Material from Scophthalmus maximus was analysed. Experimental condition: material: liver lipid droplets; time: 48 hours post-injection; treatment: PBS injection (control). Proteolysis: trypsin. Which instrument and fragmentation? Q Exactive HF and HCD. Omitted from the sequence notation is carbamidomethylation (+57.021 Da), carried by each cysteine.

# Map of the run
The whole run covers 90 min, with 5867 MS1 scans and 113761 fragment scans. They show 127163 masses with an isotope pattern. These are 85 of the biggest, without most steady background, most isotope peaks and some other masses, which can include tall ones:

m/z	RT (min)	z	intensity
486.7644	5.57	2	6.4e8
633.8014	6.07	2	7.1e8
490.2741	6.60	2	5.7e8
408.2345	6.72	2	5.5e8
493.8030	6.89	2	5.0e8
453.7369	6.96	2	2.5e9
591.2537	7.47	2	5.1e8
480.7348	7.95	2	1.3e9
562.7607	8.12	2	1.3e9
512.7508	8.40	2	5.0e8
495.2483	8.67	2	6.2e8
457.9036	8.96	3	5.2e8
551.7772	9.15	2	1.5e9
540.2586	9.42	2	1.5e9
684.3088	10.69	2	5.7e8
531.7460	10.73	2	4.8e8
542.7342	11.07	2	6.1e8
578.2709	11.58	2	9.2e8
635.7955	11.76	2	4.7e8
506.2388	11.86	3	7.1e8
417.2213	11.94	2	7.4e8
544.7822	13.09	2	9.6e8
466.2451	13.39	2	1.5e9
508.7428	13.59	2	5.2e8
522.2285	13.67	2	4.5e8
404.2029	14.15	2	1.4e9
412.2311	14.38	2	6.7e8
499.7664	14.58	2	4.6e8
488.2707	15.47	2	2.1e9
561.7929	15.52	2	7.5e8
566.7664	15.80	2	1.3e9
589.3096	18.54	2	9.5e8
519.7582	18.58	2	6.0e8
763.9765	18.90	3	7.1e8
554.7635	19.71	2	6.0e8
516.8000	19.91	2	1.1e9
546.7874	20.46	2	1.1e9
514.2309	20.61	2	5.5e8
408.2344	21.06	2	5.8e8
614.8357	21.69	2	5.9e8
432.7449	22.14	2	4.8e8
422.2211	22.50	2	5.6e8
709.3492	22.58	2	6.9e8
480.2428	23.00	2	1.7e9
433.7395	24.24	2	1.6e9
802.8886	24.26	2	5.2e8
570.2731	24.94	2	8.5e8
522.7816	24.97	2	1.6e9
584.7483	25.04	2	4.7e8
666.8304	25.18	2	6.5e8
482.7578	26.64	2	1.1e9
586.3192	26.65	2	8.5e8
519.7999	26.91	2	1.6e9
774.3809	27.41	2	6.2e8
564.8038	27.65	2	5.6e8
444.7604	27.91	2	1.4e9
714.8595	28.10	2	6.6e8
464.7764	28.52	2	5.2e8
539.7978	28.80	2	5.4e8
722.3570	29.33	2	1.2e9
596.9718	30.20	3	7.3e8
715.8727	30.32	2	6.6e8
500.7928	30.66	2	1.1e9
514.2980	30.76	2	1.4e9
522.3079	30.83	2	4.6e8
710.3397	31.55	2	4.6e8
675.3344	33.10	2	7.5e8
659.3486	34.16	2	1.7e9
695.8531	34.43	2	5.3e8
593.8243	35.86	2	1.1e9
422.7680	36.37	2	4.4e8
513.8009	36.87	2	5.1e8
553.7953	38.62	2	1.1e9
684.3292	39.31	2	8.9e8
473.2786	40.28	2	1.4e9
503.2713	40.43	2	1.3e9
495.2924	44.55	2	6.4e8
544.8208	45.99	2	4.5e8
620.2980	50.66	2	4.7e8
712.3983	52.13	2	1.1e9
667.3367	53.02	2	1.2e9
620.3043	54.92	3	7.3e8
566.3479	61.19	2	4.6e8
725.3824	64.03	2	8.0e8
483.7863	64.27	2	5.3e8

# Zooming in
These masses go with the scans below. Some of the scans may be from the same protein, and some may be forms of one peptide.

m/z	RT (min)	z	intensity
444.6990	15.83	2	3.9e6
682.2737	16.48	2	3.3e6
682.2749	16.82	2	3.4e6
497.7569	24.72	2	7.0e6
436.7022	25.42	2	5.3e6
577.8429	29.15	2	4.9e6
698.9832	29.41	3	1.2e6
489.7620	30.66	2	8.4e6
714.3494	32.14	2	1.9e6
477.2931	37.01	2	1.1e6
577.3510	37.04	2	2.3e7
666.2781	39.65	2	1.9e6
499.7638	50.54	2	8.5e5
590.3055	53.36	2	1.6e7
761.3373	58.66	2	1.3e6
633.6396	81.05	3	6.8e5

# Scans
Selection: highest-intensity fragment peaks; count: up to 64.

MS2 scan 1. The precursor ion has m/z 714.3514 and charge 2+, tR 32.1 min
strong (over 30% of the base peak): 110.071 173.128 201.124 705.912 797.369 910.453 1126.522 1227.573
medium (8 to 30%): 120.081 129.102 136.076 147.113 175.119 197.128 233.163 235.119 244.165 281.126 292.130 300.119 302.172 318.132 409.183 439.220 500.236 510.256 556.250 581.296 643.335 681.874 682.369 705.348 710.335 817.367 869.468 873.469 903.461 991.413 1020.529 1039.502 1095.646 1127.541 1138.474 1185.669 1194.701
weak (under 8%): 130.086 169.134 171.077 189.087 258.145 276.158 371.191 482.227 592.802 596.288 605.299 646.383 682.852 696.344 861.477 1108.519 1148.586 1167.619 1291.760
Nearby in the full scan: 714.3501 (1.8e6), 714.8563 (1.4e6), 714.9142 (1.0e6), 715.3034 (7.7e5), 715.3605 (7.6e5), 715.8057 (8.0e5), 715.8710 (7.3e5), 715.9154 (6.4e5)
ID: SITSELSEAAYEK (0.99)
Source protein: 3-hydroxy-3-methylglutaryl-coenzyme A reductase (F2P81_013387, A0A6A4SQP0)
Marked peaks: 129.102 = y1-H2O, 130.086 = y1-NH3, 136.076 = immonium Y, 147.113 = y1, 171.077 = internal-TS-H2O, 173.128 = a2, 189.087 = internal-TS, 201.124 = b2, 258.145 = y2-H2O, 276.158 = y2, 300.119 = internal-TSE-H2O, 302.172 = b3, 318.132 = internal-TSE, 371.191 = b4-H2O, 439.220 = y3, 500.236 = b5-H2O, 510.256 = y4, 581.296 = y5, 705.348 = p-H2O(2+), 710.335 = y6, 797.369 = y7, 910.453 = y8, 1039.502 = y9, 1108.519 = y10-H2O, 1126.522 = y10, 1227.573 = y11

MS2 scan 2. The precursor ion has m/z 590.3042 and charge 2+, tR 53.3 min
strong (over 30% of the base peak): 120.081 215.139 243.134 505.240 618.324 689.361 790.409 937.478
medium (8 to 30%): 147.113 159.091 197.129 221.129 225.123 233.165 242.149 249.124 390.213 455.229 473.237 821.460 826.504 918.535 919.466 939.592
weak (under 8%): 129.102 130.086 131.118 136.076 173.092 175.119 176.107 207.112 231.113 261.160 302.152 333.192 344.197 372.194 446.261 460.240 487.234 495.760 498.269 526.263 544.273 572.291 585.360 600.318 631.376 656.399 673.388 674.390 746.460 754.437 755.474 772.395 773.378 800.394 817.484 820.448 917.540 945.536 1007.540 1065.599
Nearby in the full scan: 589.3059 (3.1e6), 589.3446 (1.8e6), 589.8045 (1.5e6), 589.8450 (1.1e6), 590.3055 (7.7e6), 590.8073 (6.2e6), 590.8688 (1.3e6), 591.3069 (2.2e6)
ID: ELFTALN[Deamidated]GWK (0.99)
Source protein: EF-hand domain-containing protein (gca, A0A8D2ZEB7)
Marked peaks: 120.081 = immonium F, 129.102 = y1-H2O, 130.086 = y1-NH3, 147.113 = y1, 159.091 = immonium W, 173.092 = internal-TA, 215.139 = a2, 221.129 = internal-FT-CO, 225.123 = b2-H2O, 231.113 = internal-FT-H2O, 233.165 = internal-LF-CO, 243.134 = b2, 249.124 = internal-FT, 261.160 = internal-LF, 333.192 = y2, 372.194 = b3-H2O, 390.213 = y3, 460.240 = y8-H2O(2+), 473.237 = b4-H2O, 505.240 = y4, 544.273 = b5-H2O, 618.324 = y5, 689.361 = y6, 772.395 = b7-H2O, 773.378 = b7-NH3, 919.466 = y8-H2O, 937.478 = y8

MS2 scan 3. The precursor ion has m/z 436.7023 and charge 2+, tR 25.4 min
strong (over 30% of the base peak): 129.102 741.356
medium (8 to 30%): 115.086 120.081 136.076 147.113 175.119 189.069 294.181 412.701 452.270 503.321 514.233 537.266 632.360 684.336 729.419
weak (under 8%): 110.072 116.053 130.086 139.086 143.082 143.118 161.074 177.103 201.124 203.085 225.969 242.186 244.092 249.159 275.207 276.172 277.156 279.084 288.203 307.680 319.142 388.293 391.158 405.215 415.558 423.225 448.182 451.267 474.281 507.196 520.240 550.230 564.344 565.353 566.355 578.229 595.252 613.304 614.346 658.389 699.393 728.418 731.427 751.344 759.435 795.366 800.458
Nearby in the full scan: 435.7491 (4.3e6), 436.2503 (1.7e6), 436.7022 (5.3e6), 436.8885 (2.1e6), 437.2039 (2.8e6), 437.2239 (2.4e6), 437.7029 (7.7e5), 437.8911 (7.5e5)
ID: MGFNEFK (0.99)
Source protein: EF-hand domain-containing protein (gca, A0A8D2ZEB7)
Marked peaks: 120.081 = immonium F, 129.102 = y1-H2O, 130.086 = y1-NH3, 147.113 = y1, 161.074 = a2, 189.069 = b2, 244.092 = internal-NE, 276.172 = y2-H2O, 277.156 = y2-NH3, 294.181 = y2, 319.142 = internal-GFN, 391.158 = internal-FNE, 405.215 = y3-H2O, 423.225 = y3, 448.182 = internal-GFNE, 520.240 = y4-NH3, 537.266 = y4, 684.336 = y5, 741.356 = y6
Probable second peptide in the scan: M[Oxidation]MLDAVEDIKK, 3+, precursor 436.89. Ions: 275.207 = y2, 279.084 = b2, 388.293 = y3, 503.321 = y4, 507.196 = b4, 578.229 = b5, 632.360 = y5, 731.427 = y6

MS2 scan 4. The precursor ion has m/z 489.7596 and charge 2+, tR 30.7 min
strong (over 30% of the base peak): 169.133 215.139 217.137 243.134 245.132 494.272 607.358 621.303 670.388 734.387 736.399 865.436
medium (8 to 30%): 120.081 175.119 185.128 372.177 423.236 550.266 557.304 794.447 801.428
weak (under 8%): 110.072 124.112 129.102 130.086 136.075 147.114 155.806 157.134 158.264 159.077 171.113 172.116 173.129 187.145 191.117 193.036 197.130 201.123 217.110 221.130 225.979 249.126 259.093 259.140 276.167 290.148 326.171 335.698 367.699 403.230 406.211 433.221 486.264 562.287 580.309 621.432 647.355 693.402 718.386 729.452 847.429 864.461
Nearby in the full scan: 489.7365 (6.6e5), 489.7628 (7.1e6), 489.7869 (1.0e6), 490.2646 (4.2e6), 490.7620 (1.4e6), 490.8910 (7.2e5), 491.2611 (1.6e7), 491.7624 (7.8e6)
ID: IMIAM[Oxidation]LDR (0.99)
Source protein: EF-hand domain-containing protein (gca, A0A8D2ZEB7)
Marked peaks: 175.119 = y1, 217.137 = a2, 245.132 = b2, 290.148 = y2, 335.698 = y6-CH4SO(2+), 367.699 = y6(2+), 403.230 = y3, 433.221 = y7(2+), 486.264 = y4-CH4SO, 550.266 = y4, 557.304 = y5-CH4SO, 621.303 = y5, 670.388 = y6-CH4SO, 734.387 = y6, 801.428 = y7-CH4SO, 865.436 = y7
Probable second peptide in the scan: LEELAFTR, 2+, precursor 489.76. Ions: 243.134 = b2, 276.167 = y2, 372.177 = b3, 423.236 = y3, 494.272 = y4, 607.358 = y5, 736.399 = y6

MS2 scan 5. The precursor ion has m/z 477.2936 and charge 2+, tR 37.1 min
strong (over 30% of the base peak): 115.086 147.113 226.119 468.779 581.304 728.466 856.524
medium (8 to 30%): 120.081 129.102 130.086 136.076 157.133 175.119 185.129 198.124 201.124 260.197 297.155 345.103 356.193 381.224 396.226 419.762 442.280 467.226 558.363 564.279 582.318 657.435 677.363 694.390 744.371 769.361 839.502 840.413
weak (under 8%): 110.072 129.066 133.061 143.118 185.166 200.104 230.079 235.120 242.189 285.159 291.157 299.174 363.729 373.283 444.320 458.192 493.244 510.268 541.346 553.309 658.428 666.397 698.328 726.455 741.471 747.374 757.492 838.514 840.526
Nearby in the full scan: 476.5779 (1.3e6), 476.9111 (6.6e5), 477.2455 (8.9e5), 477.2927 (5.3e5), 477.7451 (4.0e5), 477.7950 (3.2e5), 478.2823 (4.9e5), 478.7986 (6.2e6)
ID: PQAVNAIIK (0.99)
Source protein: EF-hand domain-containing protein (gca, A0A8D2ZEB7)
Marked peaks: 129.102 = y1-H2O, 130.086 = y1-NH3, 147.113 = y1, 157.133 = internal-AI-CO, 185.129 = internal-AI, 198.124 = a2, 200.104 = internal-QA, 226.119 = b2, 260.197 = y2, 297.155 = b3, 299.174 = internal-QAV, 356.193 = internal-AVNA, 373.283 = y3, 396.226 = b4, 444.320 = y4, 468.779 = p-NH3(2+), 493.244 = b5-NH3, 510.268 = b5, 553.309 = a6, 558.363 = y5, 564.279 = b6-NH3, 581.304 = b6, 657.435 = y6, 666.397 = a7, 677.363 = b7-NH3, 694.390 = b7, 728.466 = y7, 839.502 = y8-NH3, 856.524 = y8

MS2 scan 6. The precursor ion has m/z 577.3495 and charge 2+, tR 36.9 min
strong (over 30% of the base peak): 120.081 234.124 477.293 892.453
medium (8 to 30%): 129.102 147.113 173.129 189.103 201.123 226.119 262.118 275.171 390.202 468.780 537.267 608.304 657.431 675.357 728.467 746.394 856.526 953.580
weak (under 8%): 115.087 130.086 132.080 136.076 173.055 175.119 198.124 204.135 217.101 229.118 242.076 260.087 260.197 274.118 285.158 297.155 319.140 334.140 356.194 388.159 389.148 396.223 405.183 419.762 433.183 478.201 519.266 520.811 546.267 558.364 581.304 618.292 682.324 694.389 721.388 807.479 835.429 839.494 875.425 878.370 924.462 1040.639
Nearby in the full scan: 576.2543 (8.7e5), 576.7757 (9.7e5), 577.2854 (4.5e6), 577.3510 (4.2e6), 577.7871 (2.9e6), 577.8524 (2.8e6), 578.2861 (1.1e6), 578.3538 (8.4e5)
Compared with scan 5, this peptide measures about 200.11 Da heavier. Shared peaks include scan 5's y1, y2, y5, y6, y7 and y8.
ID: ISPQAVNAIIK (0.99)
Source protein: EF-hand domain-containing protein (gca, A0A8D2ZEB7)
Marked peaks: 129.102 = y1-H2O, 130.086 = y1-NH3, 147.113 = y1, 173.129 = a2, 201.123 = b2, 260.197 = y2, 285.158 = internal-AVN, 297.155 = internal-PQA, 356.194 = internal-AVNA, 396.223 = internal-PQAV, 468.780 = y9-NH3(2+), 477.293 = y9(2+), 520.811 = y10(2+), 558.364 = y5, 581.304 = internal-PQAVNA, 657.431 = y6, 728.467 = y7, 839.494 = y8-NH3, 856.526 = y8, 953.580 = y9

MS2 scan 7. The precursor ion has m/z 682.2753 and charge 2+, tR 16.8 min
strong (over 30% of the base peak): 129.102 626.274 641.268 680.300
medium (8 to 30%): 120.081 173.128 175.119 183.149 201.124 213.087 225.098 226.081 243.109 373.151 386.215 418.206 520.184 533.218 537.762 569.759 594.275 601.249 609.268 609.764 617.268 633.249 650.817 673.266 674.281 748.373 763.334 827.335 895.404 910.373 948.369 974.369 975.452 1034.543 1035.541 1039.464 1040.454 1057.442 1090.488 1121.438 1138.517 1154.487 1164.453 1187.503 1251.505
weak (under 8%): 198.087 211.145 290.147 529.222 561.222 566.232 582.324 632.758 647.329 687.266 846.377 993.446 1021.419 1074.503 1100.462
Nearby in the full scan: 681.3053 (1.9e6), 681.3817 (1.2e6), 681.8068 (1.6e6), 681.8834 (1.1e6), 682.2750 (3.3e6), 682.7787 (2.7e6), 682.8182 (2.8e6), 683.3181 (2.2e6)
ID: QNFM[Oxidation]M[Oxidation]FDQDR (0.99)
Source protein: EF-hand domain-containing protein (gca, A0A8D2ZEB7)
Marked peaks: 120.081 = immonium F, 175.119 = y1, 225.098 = b2-H2O, 226.081 = b2-NH3, 243.109 = b2, 290.147 = y2, 373.151 = b3-NH3, 418.206 = y3, 520.184 = b4-NH3, 529.222 = y8-CH4SO(2+), 561.222 = y8(2+), 673.266 = p-H2O(2+), 680.300 = y5, 763.334 = y6-CH4SO, 827.335 = y6, 910.373 = y7-CH4SO, 974.369 = y7, 1057.442 = y8-CH4SO, 1121.438 = y8
Probable second peptide in the scan: LPDGSM[Oxidation]TNFPNR, 2+, precursor 682.82. Ions: 211.145 = b2, 386.215 = y3, 647.329 = y5, 748.373 = y6, 895.404 = y7, 1039.464 = y9, 1154.487 = y10

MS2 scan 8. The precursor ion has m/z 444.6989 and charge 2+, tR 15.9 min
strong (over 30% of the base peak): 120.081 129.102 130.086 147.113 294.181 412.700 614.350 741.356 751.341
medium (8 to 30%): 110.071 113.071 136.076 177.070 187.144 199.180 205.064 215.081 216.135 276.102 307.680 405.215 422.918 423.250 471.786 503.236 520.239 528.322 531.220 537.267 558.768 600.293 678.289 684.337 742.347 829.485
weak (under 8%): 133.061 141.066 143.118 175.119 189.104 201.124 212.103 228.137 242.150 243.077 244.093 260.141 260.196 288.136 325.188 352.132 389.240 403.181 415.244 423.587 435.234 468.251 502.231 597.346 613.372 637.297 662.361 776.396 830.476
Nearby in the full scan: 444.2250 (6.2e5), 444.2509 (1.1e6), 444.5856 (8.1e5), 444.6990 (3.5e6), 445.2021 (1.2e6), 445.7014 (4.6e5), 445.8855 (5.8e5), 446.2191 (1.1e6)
Compared with scan 3, this peptide measures about 15.99 Da heavier. Shared peaks include scan 3's y1, y2, y4, y5 and y6. Shifted by that mass: that scan's b2 to 205.064.
ID: M[Oxidation]GFNEFK (0.99)
Source protein: EF-hand domain-containing protein (gca, A0A8D2ZEB7)
Marked peaks: 120.081 = immonium F, 129.102 = y1-H2O, 130.086 = y1-NH3, 141.066 = b2-CH4SO, 147.113 = y1, 177.070 = a2, 205.064 = b2, 288.136 = b3-CH4SO, 294.181 = y2, 352.132 = b3, 405.215 = y3-H2O, 412.700 = p-CH4SO(2+), 520.239 = y4-NH3, 531.220 = b5-CH4SO, 537.267 = y4, 678.289 = b6-CH4SO, 684.337 = y5, 741.356 = y6

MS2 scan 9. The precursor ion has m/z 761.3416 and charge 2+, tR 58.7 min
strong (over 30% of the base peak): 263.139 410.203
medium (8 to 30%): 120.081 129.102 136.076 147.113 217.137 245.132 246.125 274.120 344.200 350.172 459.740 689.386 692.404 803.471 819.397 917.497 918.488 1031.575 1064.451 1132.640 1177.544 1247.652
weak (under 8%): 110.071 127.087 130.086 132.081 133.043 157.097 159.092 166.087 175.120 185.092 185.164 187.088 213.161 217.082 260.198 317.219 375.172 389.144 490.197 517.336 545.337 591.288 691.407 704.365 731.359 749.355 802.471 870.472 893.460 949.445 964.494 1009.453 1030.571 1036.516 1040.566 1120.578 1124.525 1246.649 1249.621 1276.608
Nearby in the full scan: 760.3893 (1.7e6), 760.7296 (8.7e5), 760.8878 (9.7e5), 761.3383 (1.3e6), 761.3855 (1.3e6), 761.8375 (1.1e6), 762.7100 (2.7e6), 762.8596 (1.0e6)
ID: CLTQSGFTGGYSPF (0.75)
Source protein: EF-hand domain-containing protein (gca, A0A8D2ZEB7), if the peptide is right
Marked peaks: 120.081 = immonium F, 133.043 = a1, 136.076 = immonium Y, 166.087 = y1, 246.125 = a2, 263.139 = y2, 274.120 = b2, 350.172 = y3, 375.172 = b3, 1009.453 = b10

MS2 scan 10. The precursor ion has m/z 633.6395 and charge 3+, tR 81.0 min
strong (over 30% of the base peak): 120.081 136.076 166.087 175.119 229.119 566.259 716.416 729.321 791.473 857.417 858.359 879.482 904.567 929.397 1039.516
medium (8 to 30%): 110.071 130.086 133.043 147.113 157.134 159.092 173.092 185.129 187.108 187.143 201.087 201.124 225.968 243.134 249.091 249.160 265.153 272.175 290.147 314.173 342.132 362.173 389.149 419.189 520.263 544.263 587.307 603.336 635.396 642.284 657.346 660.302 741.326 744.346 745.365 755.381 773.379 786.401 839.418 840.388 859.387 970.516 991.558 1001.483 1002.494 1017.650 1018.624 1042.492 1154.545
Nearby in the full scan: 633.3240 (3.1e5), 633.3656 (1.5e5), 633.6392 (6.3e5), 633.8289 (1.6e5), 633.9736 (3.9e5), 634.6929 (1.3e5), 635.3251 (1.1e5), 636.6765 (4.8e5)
ID: LAEETLEALAEYFEDR (0.99)
Source protein: 3-hydroxy-3-methylglutaryl-coenzyme A reductase (F2P81_013387, A0A6A4SQP0)
Marked peaks: 120.081 = immonium F, 136.076 = immonium Y, 157.134 = a2, 173.092 = internal-AE-CO, 175.119 = y1, 185.129 = b2, 201.087 = internal-AE, 243.134 = internal-LE, 290.147 = y2, 314.173 = b3, 419.189 = y3, 544.263 = b5, 566.259 = y4, 657.346 = b6, 729.321 = y5, 786.401 = b7, 839.418 = b8-H2O, 857.417 = b8, 858.359 = y6, 929.397 = y7, 970.516 = b9, 1042.492 = y8

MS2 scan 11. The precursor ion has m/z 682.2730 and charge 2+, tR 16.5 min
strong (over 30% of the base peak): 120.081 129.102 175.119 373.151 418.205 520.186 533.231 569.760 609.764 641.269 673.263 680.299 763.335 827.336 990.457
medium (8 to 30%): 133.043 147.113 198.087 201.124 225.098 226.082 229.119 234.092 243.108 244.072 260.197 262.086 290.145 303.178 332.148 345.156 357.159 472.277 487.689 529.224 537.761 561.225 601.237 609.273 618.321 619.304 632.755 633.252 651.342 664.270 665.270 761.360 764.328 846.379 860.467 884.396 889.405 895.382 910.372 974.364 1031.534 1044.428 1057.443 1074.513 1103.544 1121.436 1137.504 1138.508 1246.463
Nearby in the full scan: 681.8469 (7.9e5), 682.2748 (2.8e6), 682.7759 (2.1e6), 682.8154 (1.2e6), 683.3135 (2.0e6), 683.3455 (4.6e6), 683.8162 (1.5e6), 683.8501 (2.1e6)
The same precursor as scan 7 and at about the same time. Shared peaks include scan 7's y1, y2, y3, y5, y6, y7, y8 and y8(2+).
ID: QNFM[Oxidation]M[Oxidation]FDQDR (0.99)
Source protein: EF-hand domain-containing protein (gca, A0A8D2ZEB7)
Marked peaks: 120.081 = immonium F, 175.119 = y1, 225.098 = b2-H2O, 226.082 = b2-NH3, 243.108 = b2, 290.145 = y2, 373.151 = b3-NH3, 418.205 = y3, 487.689 = y7(2+), 520.186 = b4-NH3, 529.224 = y8-CH4SO(2+), 533.231 = y4, 561.225 = y8(2+), 673.263 = p-H2O(2+), 680.299 = y5, 763.335 = y6-CH4SO, 827.336 = y6, 910.372 = y7-CH4SO, 974.364 = y7, 1057.443 = y8-CH4SO, 1121.436 = y8

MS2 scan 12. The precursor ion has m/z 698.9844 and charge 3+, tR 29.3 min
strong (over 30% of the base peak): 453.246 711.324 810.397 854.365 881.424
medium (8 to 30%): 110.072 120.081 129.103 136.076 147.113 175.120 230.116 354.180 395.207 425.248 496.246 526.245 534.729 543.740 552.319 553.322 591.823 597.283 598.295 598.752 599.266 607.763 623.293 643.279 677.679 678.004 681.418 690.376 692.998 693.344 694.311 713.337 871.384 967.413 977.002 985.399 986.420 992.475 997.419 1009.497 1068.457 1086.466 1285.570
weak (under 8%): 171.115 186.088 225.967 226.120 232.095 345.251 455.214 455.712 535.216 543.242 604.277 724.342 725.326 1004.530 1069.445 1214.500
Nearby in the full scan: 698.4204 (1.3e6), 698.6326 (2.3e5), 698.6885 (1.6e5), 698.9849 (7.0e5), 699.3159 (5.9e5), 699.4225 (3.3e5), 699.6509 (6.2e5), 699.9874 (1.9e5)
ID: SGSIEHNEMTQAVNAMGYR (0.99)
Source protein: EF-hand domain-containing protein (gca, A0A8D2ZEB7)
Marked peaks: 110.072 = immonium H, 136.076 = immonium Y, 171.115 = internal-AV, 175.120 = y1, 186.088 = internal-NA, 230.116 = internal-TQ, 232.095 = b3, 395.207 = y3, 526.245 = y4, 534.729 = b10-H2O(2+), 535.216 = b10-NH3(2+), 543.740 = b10(2+), 597.283 = y5, 598.752 = b11-H2O(2+), 607.763 = b11(2+), 643.279 = b12(2+), 694.311 = y6-NH3, 711.324 = y6, 725.326 = b7, 810.397 = y7, 854.365 = b8, 881.424 = y8, 967.413 = y17-NH3(2+), 985.399 = b9, 992.475 = y9-NH3, 1009.497 = y9, 1068.457 = b10-H2O, 1069.445 = b10-NH3, 1086.466 = b10, 1214.500 = b11, 1285.570 = b12

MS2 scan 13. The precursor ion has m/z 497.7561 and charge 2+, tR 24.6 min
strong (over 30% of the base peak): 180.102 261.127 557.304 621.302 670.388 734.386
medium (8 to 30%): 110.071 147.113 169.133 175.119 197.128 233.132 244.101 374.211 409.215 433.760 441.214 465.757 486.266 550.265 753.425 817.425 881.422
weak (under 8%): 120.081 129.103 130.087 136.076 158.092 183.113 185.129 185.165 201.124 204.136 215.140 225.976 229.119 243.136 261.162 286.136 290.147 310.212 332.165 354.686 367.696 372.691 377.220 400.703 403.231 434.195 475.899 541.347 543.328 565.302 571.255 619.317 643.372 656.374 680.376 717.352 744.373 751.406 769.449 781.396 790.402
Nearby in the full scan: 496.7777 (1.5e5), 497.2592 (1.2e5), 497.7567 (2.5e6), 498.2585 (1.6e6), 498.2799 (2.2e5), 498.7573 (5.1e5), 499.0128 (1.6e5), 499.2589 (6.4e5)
Relative to scan 4, the neutral mass is about 15.99 Da heavier. Recurring here: that scan's y1, y2, y3, y4, y5, y6 and y6(2+). Shifted by that mass, divided by the ion's charge: that scan's b2 to 261.127, y7 to 881.422, y7(2+) to 441.214.
ID: IM[Oxidation]IAM[Oxidation]LDR (0.99)
Source protein: EF-hand domain-containing protein (gca, A0A8D2ZEB7)
Marked peaks: 158.092 = y1-NH3, 175.119 = y1, 185.129 = internal-IA, 197.128 = b2-CH4SO, 201.124 = internal-LD-CO, 229.119 = internal-LD, 233.132 = a2, 261.127 = b2, 290.147 = y2, 310.212 = b3-CH4SO, 332.165 = internal-M[Oxidation]IA, 367.696 = y6(2+), 374.211 = b3, 403.231 = y3, 409.215 = y7-CH4SO(2+), 441.214 = y7(2+), 465.757 = p-CH4SO(2+), 486.266 = y4-CH4SO, 550.265 = y4, 557.304 = y5-CH4SO, 621.302 = y5, 670.388 = y6-CH4SO, 734.386 = y6, 817.425 = y7-CH4SO, 881.422 = y7

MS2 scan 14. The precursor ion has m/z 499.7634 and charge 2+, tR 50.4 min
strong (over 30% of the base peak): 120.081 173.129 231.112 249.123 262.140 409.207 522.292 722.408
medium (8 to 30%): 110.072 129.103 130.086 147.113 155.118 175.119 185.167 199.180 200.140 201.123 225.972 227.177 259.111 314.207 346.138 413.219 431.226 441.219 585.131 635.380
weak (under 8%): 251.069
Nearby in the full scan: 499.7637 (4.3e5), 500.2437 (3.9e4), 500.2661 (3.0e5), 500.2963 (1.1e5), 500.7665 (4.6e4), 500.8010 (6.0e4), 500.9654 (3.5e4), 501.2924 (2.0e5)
ID: EFSIIFDK (0.99)
Source protein: 3-hydroxy-3-methylglutaryl-coenzyme A reductase (F2P81_013387, A0A6A4SQP0)
Marked peaks: 120.081 = immonium F, 129.103 = y1-H2O, 130.086 = y1-NH3, 147.113 = y1, 173.129 = internal-SI-CO, 199.180 = internal-II-CO, 201.123 = internal-SI, 227.177 = internal-II, 249.123 = a2, 259.111 = b2-H2O, 262.140 = y2, 314.207 = internal-SII, 346.138 = b3-H2O, 409.207 = y3, 522.292 = y4, 635.380 = y5, 722.408 = y6

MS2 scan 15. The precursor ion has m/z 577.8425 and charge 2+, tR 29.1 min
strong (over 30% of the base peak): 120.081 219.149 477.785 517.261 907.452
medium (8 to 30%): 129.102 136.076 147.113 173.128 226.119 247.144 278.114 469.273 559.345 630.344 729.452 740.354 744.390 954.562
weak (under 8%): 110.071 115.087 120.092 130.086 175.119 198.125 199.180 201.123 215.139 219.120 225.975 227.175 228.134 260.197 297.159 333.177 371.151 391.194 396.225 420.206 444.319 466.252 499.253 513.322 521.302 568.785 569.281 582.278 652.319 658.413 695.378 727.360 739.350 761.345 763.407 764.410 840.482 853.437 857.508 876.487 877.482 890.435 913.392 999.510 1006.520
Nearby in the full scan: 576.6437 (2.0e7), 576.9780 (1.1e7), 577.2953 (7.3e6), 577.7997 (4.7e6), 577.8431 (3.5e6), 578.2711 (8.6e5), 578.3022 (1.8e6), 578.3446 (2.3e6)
Relative to scan 6, the neutral mass is about 0.99 Da heavier. Shared peaks include that scan's b2, y1 and y2. Shifted by that mass: that scan's y5 to 559.345, y6 to 658.413, y7 to 729.452, y8 to 857.508, y9 to 954.562.
ID: ISPQAVN[Deamidated]AIIK (0.99)
Source protein: EF-hand domain-containing protein (gca, A0A8D2ZEB7)
Marked peaks: 129.102 = y1-H2O, 130.086 = y1-NH3, 147.113 = y1, 173.128 = a2, 201.123 = b2, 260.197 = y2, 396.225 = internal-PQAV, 444.319 = y4, 469.273 = y9-NH3(2+), 477.785 = y9(2+), 521.302 = y10(2+), 559.345 = y5, 658.413 = y6, 729.452 = y7, 840.482 = y8-NH3, 857.508 = y8, 877.482 = b9-H2O, 954.562 = y9

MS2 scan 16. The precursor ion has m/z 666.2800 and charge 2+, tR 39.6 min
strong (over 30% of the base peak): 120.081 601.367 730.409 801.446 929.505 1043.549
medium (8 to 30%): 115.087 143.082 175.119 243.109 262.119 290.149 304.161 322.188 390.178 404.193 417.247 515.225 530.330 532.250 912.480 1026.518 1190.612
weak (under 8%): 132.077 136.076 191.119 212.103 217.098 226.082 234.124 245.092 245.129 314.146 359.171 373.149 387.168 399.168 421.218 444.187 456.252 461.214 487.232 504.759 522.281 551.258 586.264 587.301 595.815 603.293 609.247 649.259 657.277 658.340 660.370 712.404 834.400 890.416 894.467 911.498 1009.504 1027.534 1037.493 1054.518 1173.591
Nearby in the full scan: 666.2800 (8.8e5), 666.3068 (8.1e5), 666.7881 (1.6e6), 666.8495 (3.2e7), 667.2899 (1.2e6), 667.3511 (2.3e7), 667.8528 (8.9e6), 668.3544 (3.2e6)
Against scan 11, the neutral mass is about 31.99 Da lighter. The peaks in common include that scan's b2, y1 and y2.
ID: QNFMMFDQDR (0.90)
Source protein: EF-hand domain-containing protein (gca, A0A8D2ZEB7)
Marked peaks: 120.081 = immonium F, 175.119 = y1, 226.082 = b2-NH3, 243.109 = b2, 290.149 = y2, 373.149 = b3-NH3, 390.178 = b3, 515.225 = y4-H2O, 657.277 = p-H2O(2+)
Probable second peptide in the scan: AAFNQAEALIER, 2+, precursor 666.85. Ions: 143.082 = b2, 304.161 = y2, 404.193 = b4, 417.247 = y3, 530.330 = y4, 532.250 = b5, 601.367 = y5, 730.409 = y6, 801.446 = y7, 929.505 = y8, 1043.549 = y9, 1190.612 = y10

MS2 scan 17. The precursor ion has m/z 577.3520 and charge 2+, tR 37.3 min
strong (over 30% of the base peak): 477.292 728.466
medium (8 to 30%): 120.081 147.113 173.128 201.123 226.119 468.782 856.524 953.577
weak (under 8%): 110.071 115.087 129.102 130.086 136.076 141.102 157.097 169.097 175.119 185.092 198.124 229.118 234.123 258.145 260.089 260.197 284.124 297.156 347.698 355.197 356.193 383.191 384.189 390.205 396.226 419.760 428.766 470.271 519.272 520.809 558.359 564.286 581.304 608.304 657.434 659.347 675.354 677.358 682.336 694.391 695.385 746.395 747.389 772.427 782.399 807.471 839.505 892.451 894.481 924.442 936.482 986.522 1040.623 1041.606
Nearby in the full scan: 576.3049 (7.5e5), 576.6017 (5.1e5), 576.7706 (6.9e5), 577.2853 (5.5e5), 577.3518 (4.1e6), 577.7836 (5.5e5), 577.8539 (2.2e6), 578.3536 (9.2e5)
The same precursor as scan 6 and at about the same time. Shared peaks include that scan's y2, y5, y6, y7, y8, y9, y9(2+) and y10(2+).
ID: ISPQAVNAIIK (0.99)
Source protein: EF-hand domain-containing protein (gca, A0A8D2ZEB7)
Marked peaks: 129.102 = y1-H2O, 130.086 = y1-NH3, 147.113 = y1, 157.097 = internal-SP-CO, 173.128 = a2, 185.092 = internal-SP, 198.124 = internal-PQ-CO, 201.123 = b2, 226.119 = internal-PQ, 260.197 = y2, 297.156 = internal-PQA, 356.193 = internal-AVNA, 384.189 = internal-SPQA, 396.226 = internal-PQAV, 428.766 = y8(2+), 468.782 = y9-NH3(2+), 477.292 = y9(2+), 520.809 = y10(2+), 558.359 = y5, 581.304 = internal-PQAVNA, 657.434 = y6, 728.466 = y7, 839.505 = y8-NH3, 856.524 = y8, 953.577 = y9

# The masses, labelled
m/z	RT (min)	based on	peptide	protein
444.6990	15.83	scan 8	M[Oxidation]GFNEFK	gca
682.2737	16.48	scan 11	QNFM[Oxidation]M[Oxidation]FDQDR	gca
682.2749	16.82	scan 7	QNFM[Oxidation]M[Oxidation]FDQDR	gca
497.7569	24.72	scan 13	IM[Oxidation]IAM[Oxidation]LDR	gca
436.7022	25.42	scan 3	MGFNEFK	gca
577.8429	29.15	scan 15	ISPQAVN[Deamidated]AIIK	gca
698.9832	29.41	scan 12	SGSIEHNEMTQAVNAMGYR	gca
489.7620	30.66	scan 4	IMIAM[Oxidation]LDR	gca
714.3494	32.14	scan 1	SITSELSEAAYEK	3-hydroxy-3-methylglutaryl-coenzyme A reductase (A0A6A4SQP0)
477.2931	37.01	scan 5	PQAVNAIIK	gca
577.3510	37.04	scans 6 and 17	ISPQAVNAIIK	gca
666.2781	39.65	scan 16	QNFMMFDQDR	gca
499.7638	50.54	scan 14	EFSIIFDK	3-hydroxy-3-methylglutaryl-coenzyme A reductase (A0A6A4SQP0)
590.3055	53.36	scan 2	ELFTALN[Deamidated]GWK	gca
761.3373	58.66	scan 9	CLTQSGFTGGYSPF (uncertain)	gca, if the peptide is right
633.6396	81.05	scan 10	LAEETLEALAEYFEDR	3-hydroxy-3-methylglutaryl-coenzyme A reductase (A0A6A4SQP0)

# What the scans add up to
- Scans 1, 10 and 14: 3 peptides of 3-hydroxy-3-methylglutaryl-coenzyme A reductase (F2P81_013387, A0A6A4SQP0). These scans cover residues 904-932 and 1008-1015 of its 1025 residues.
- Scans 2, 3, 4, 5, 6, 7, 8, 11, 12, 13, 15, 16 and 17: 7 peptides of EF-hand domain-containing protein (gca, A0A8D2ZEB7). These scans cover residues 120-127 and 133-189 of its 241 residues. Scan 9 may belong here too.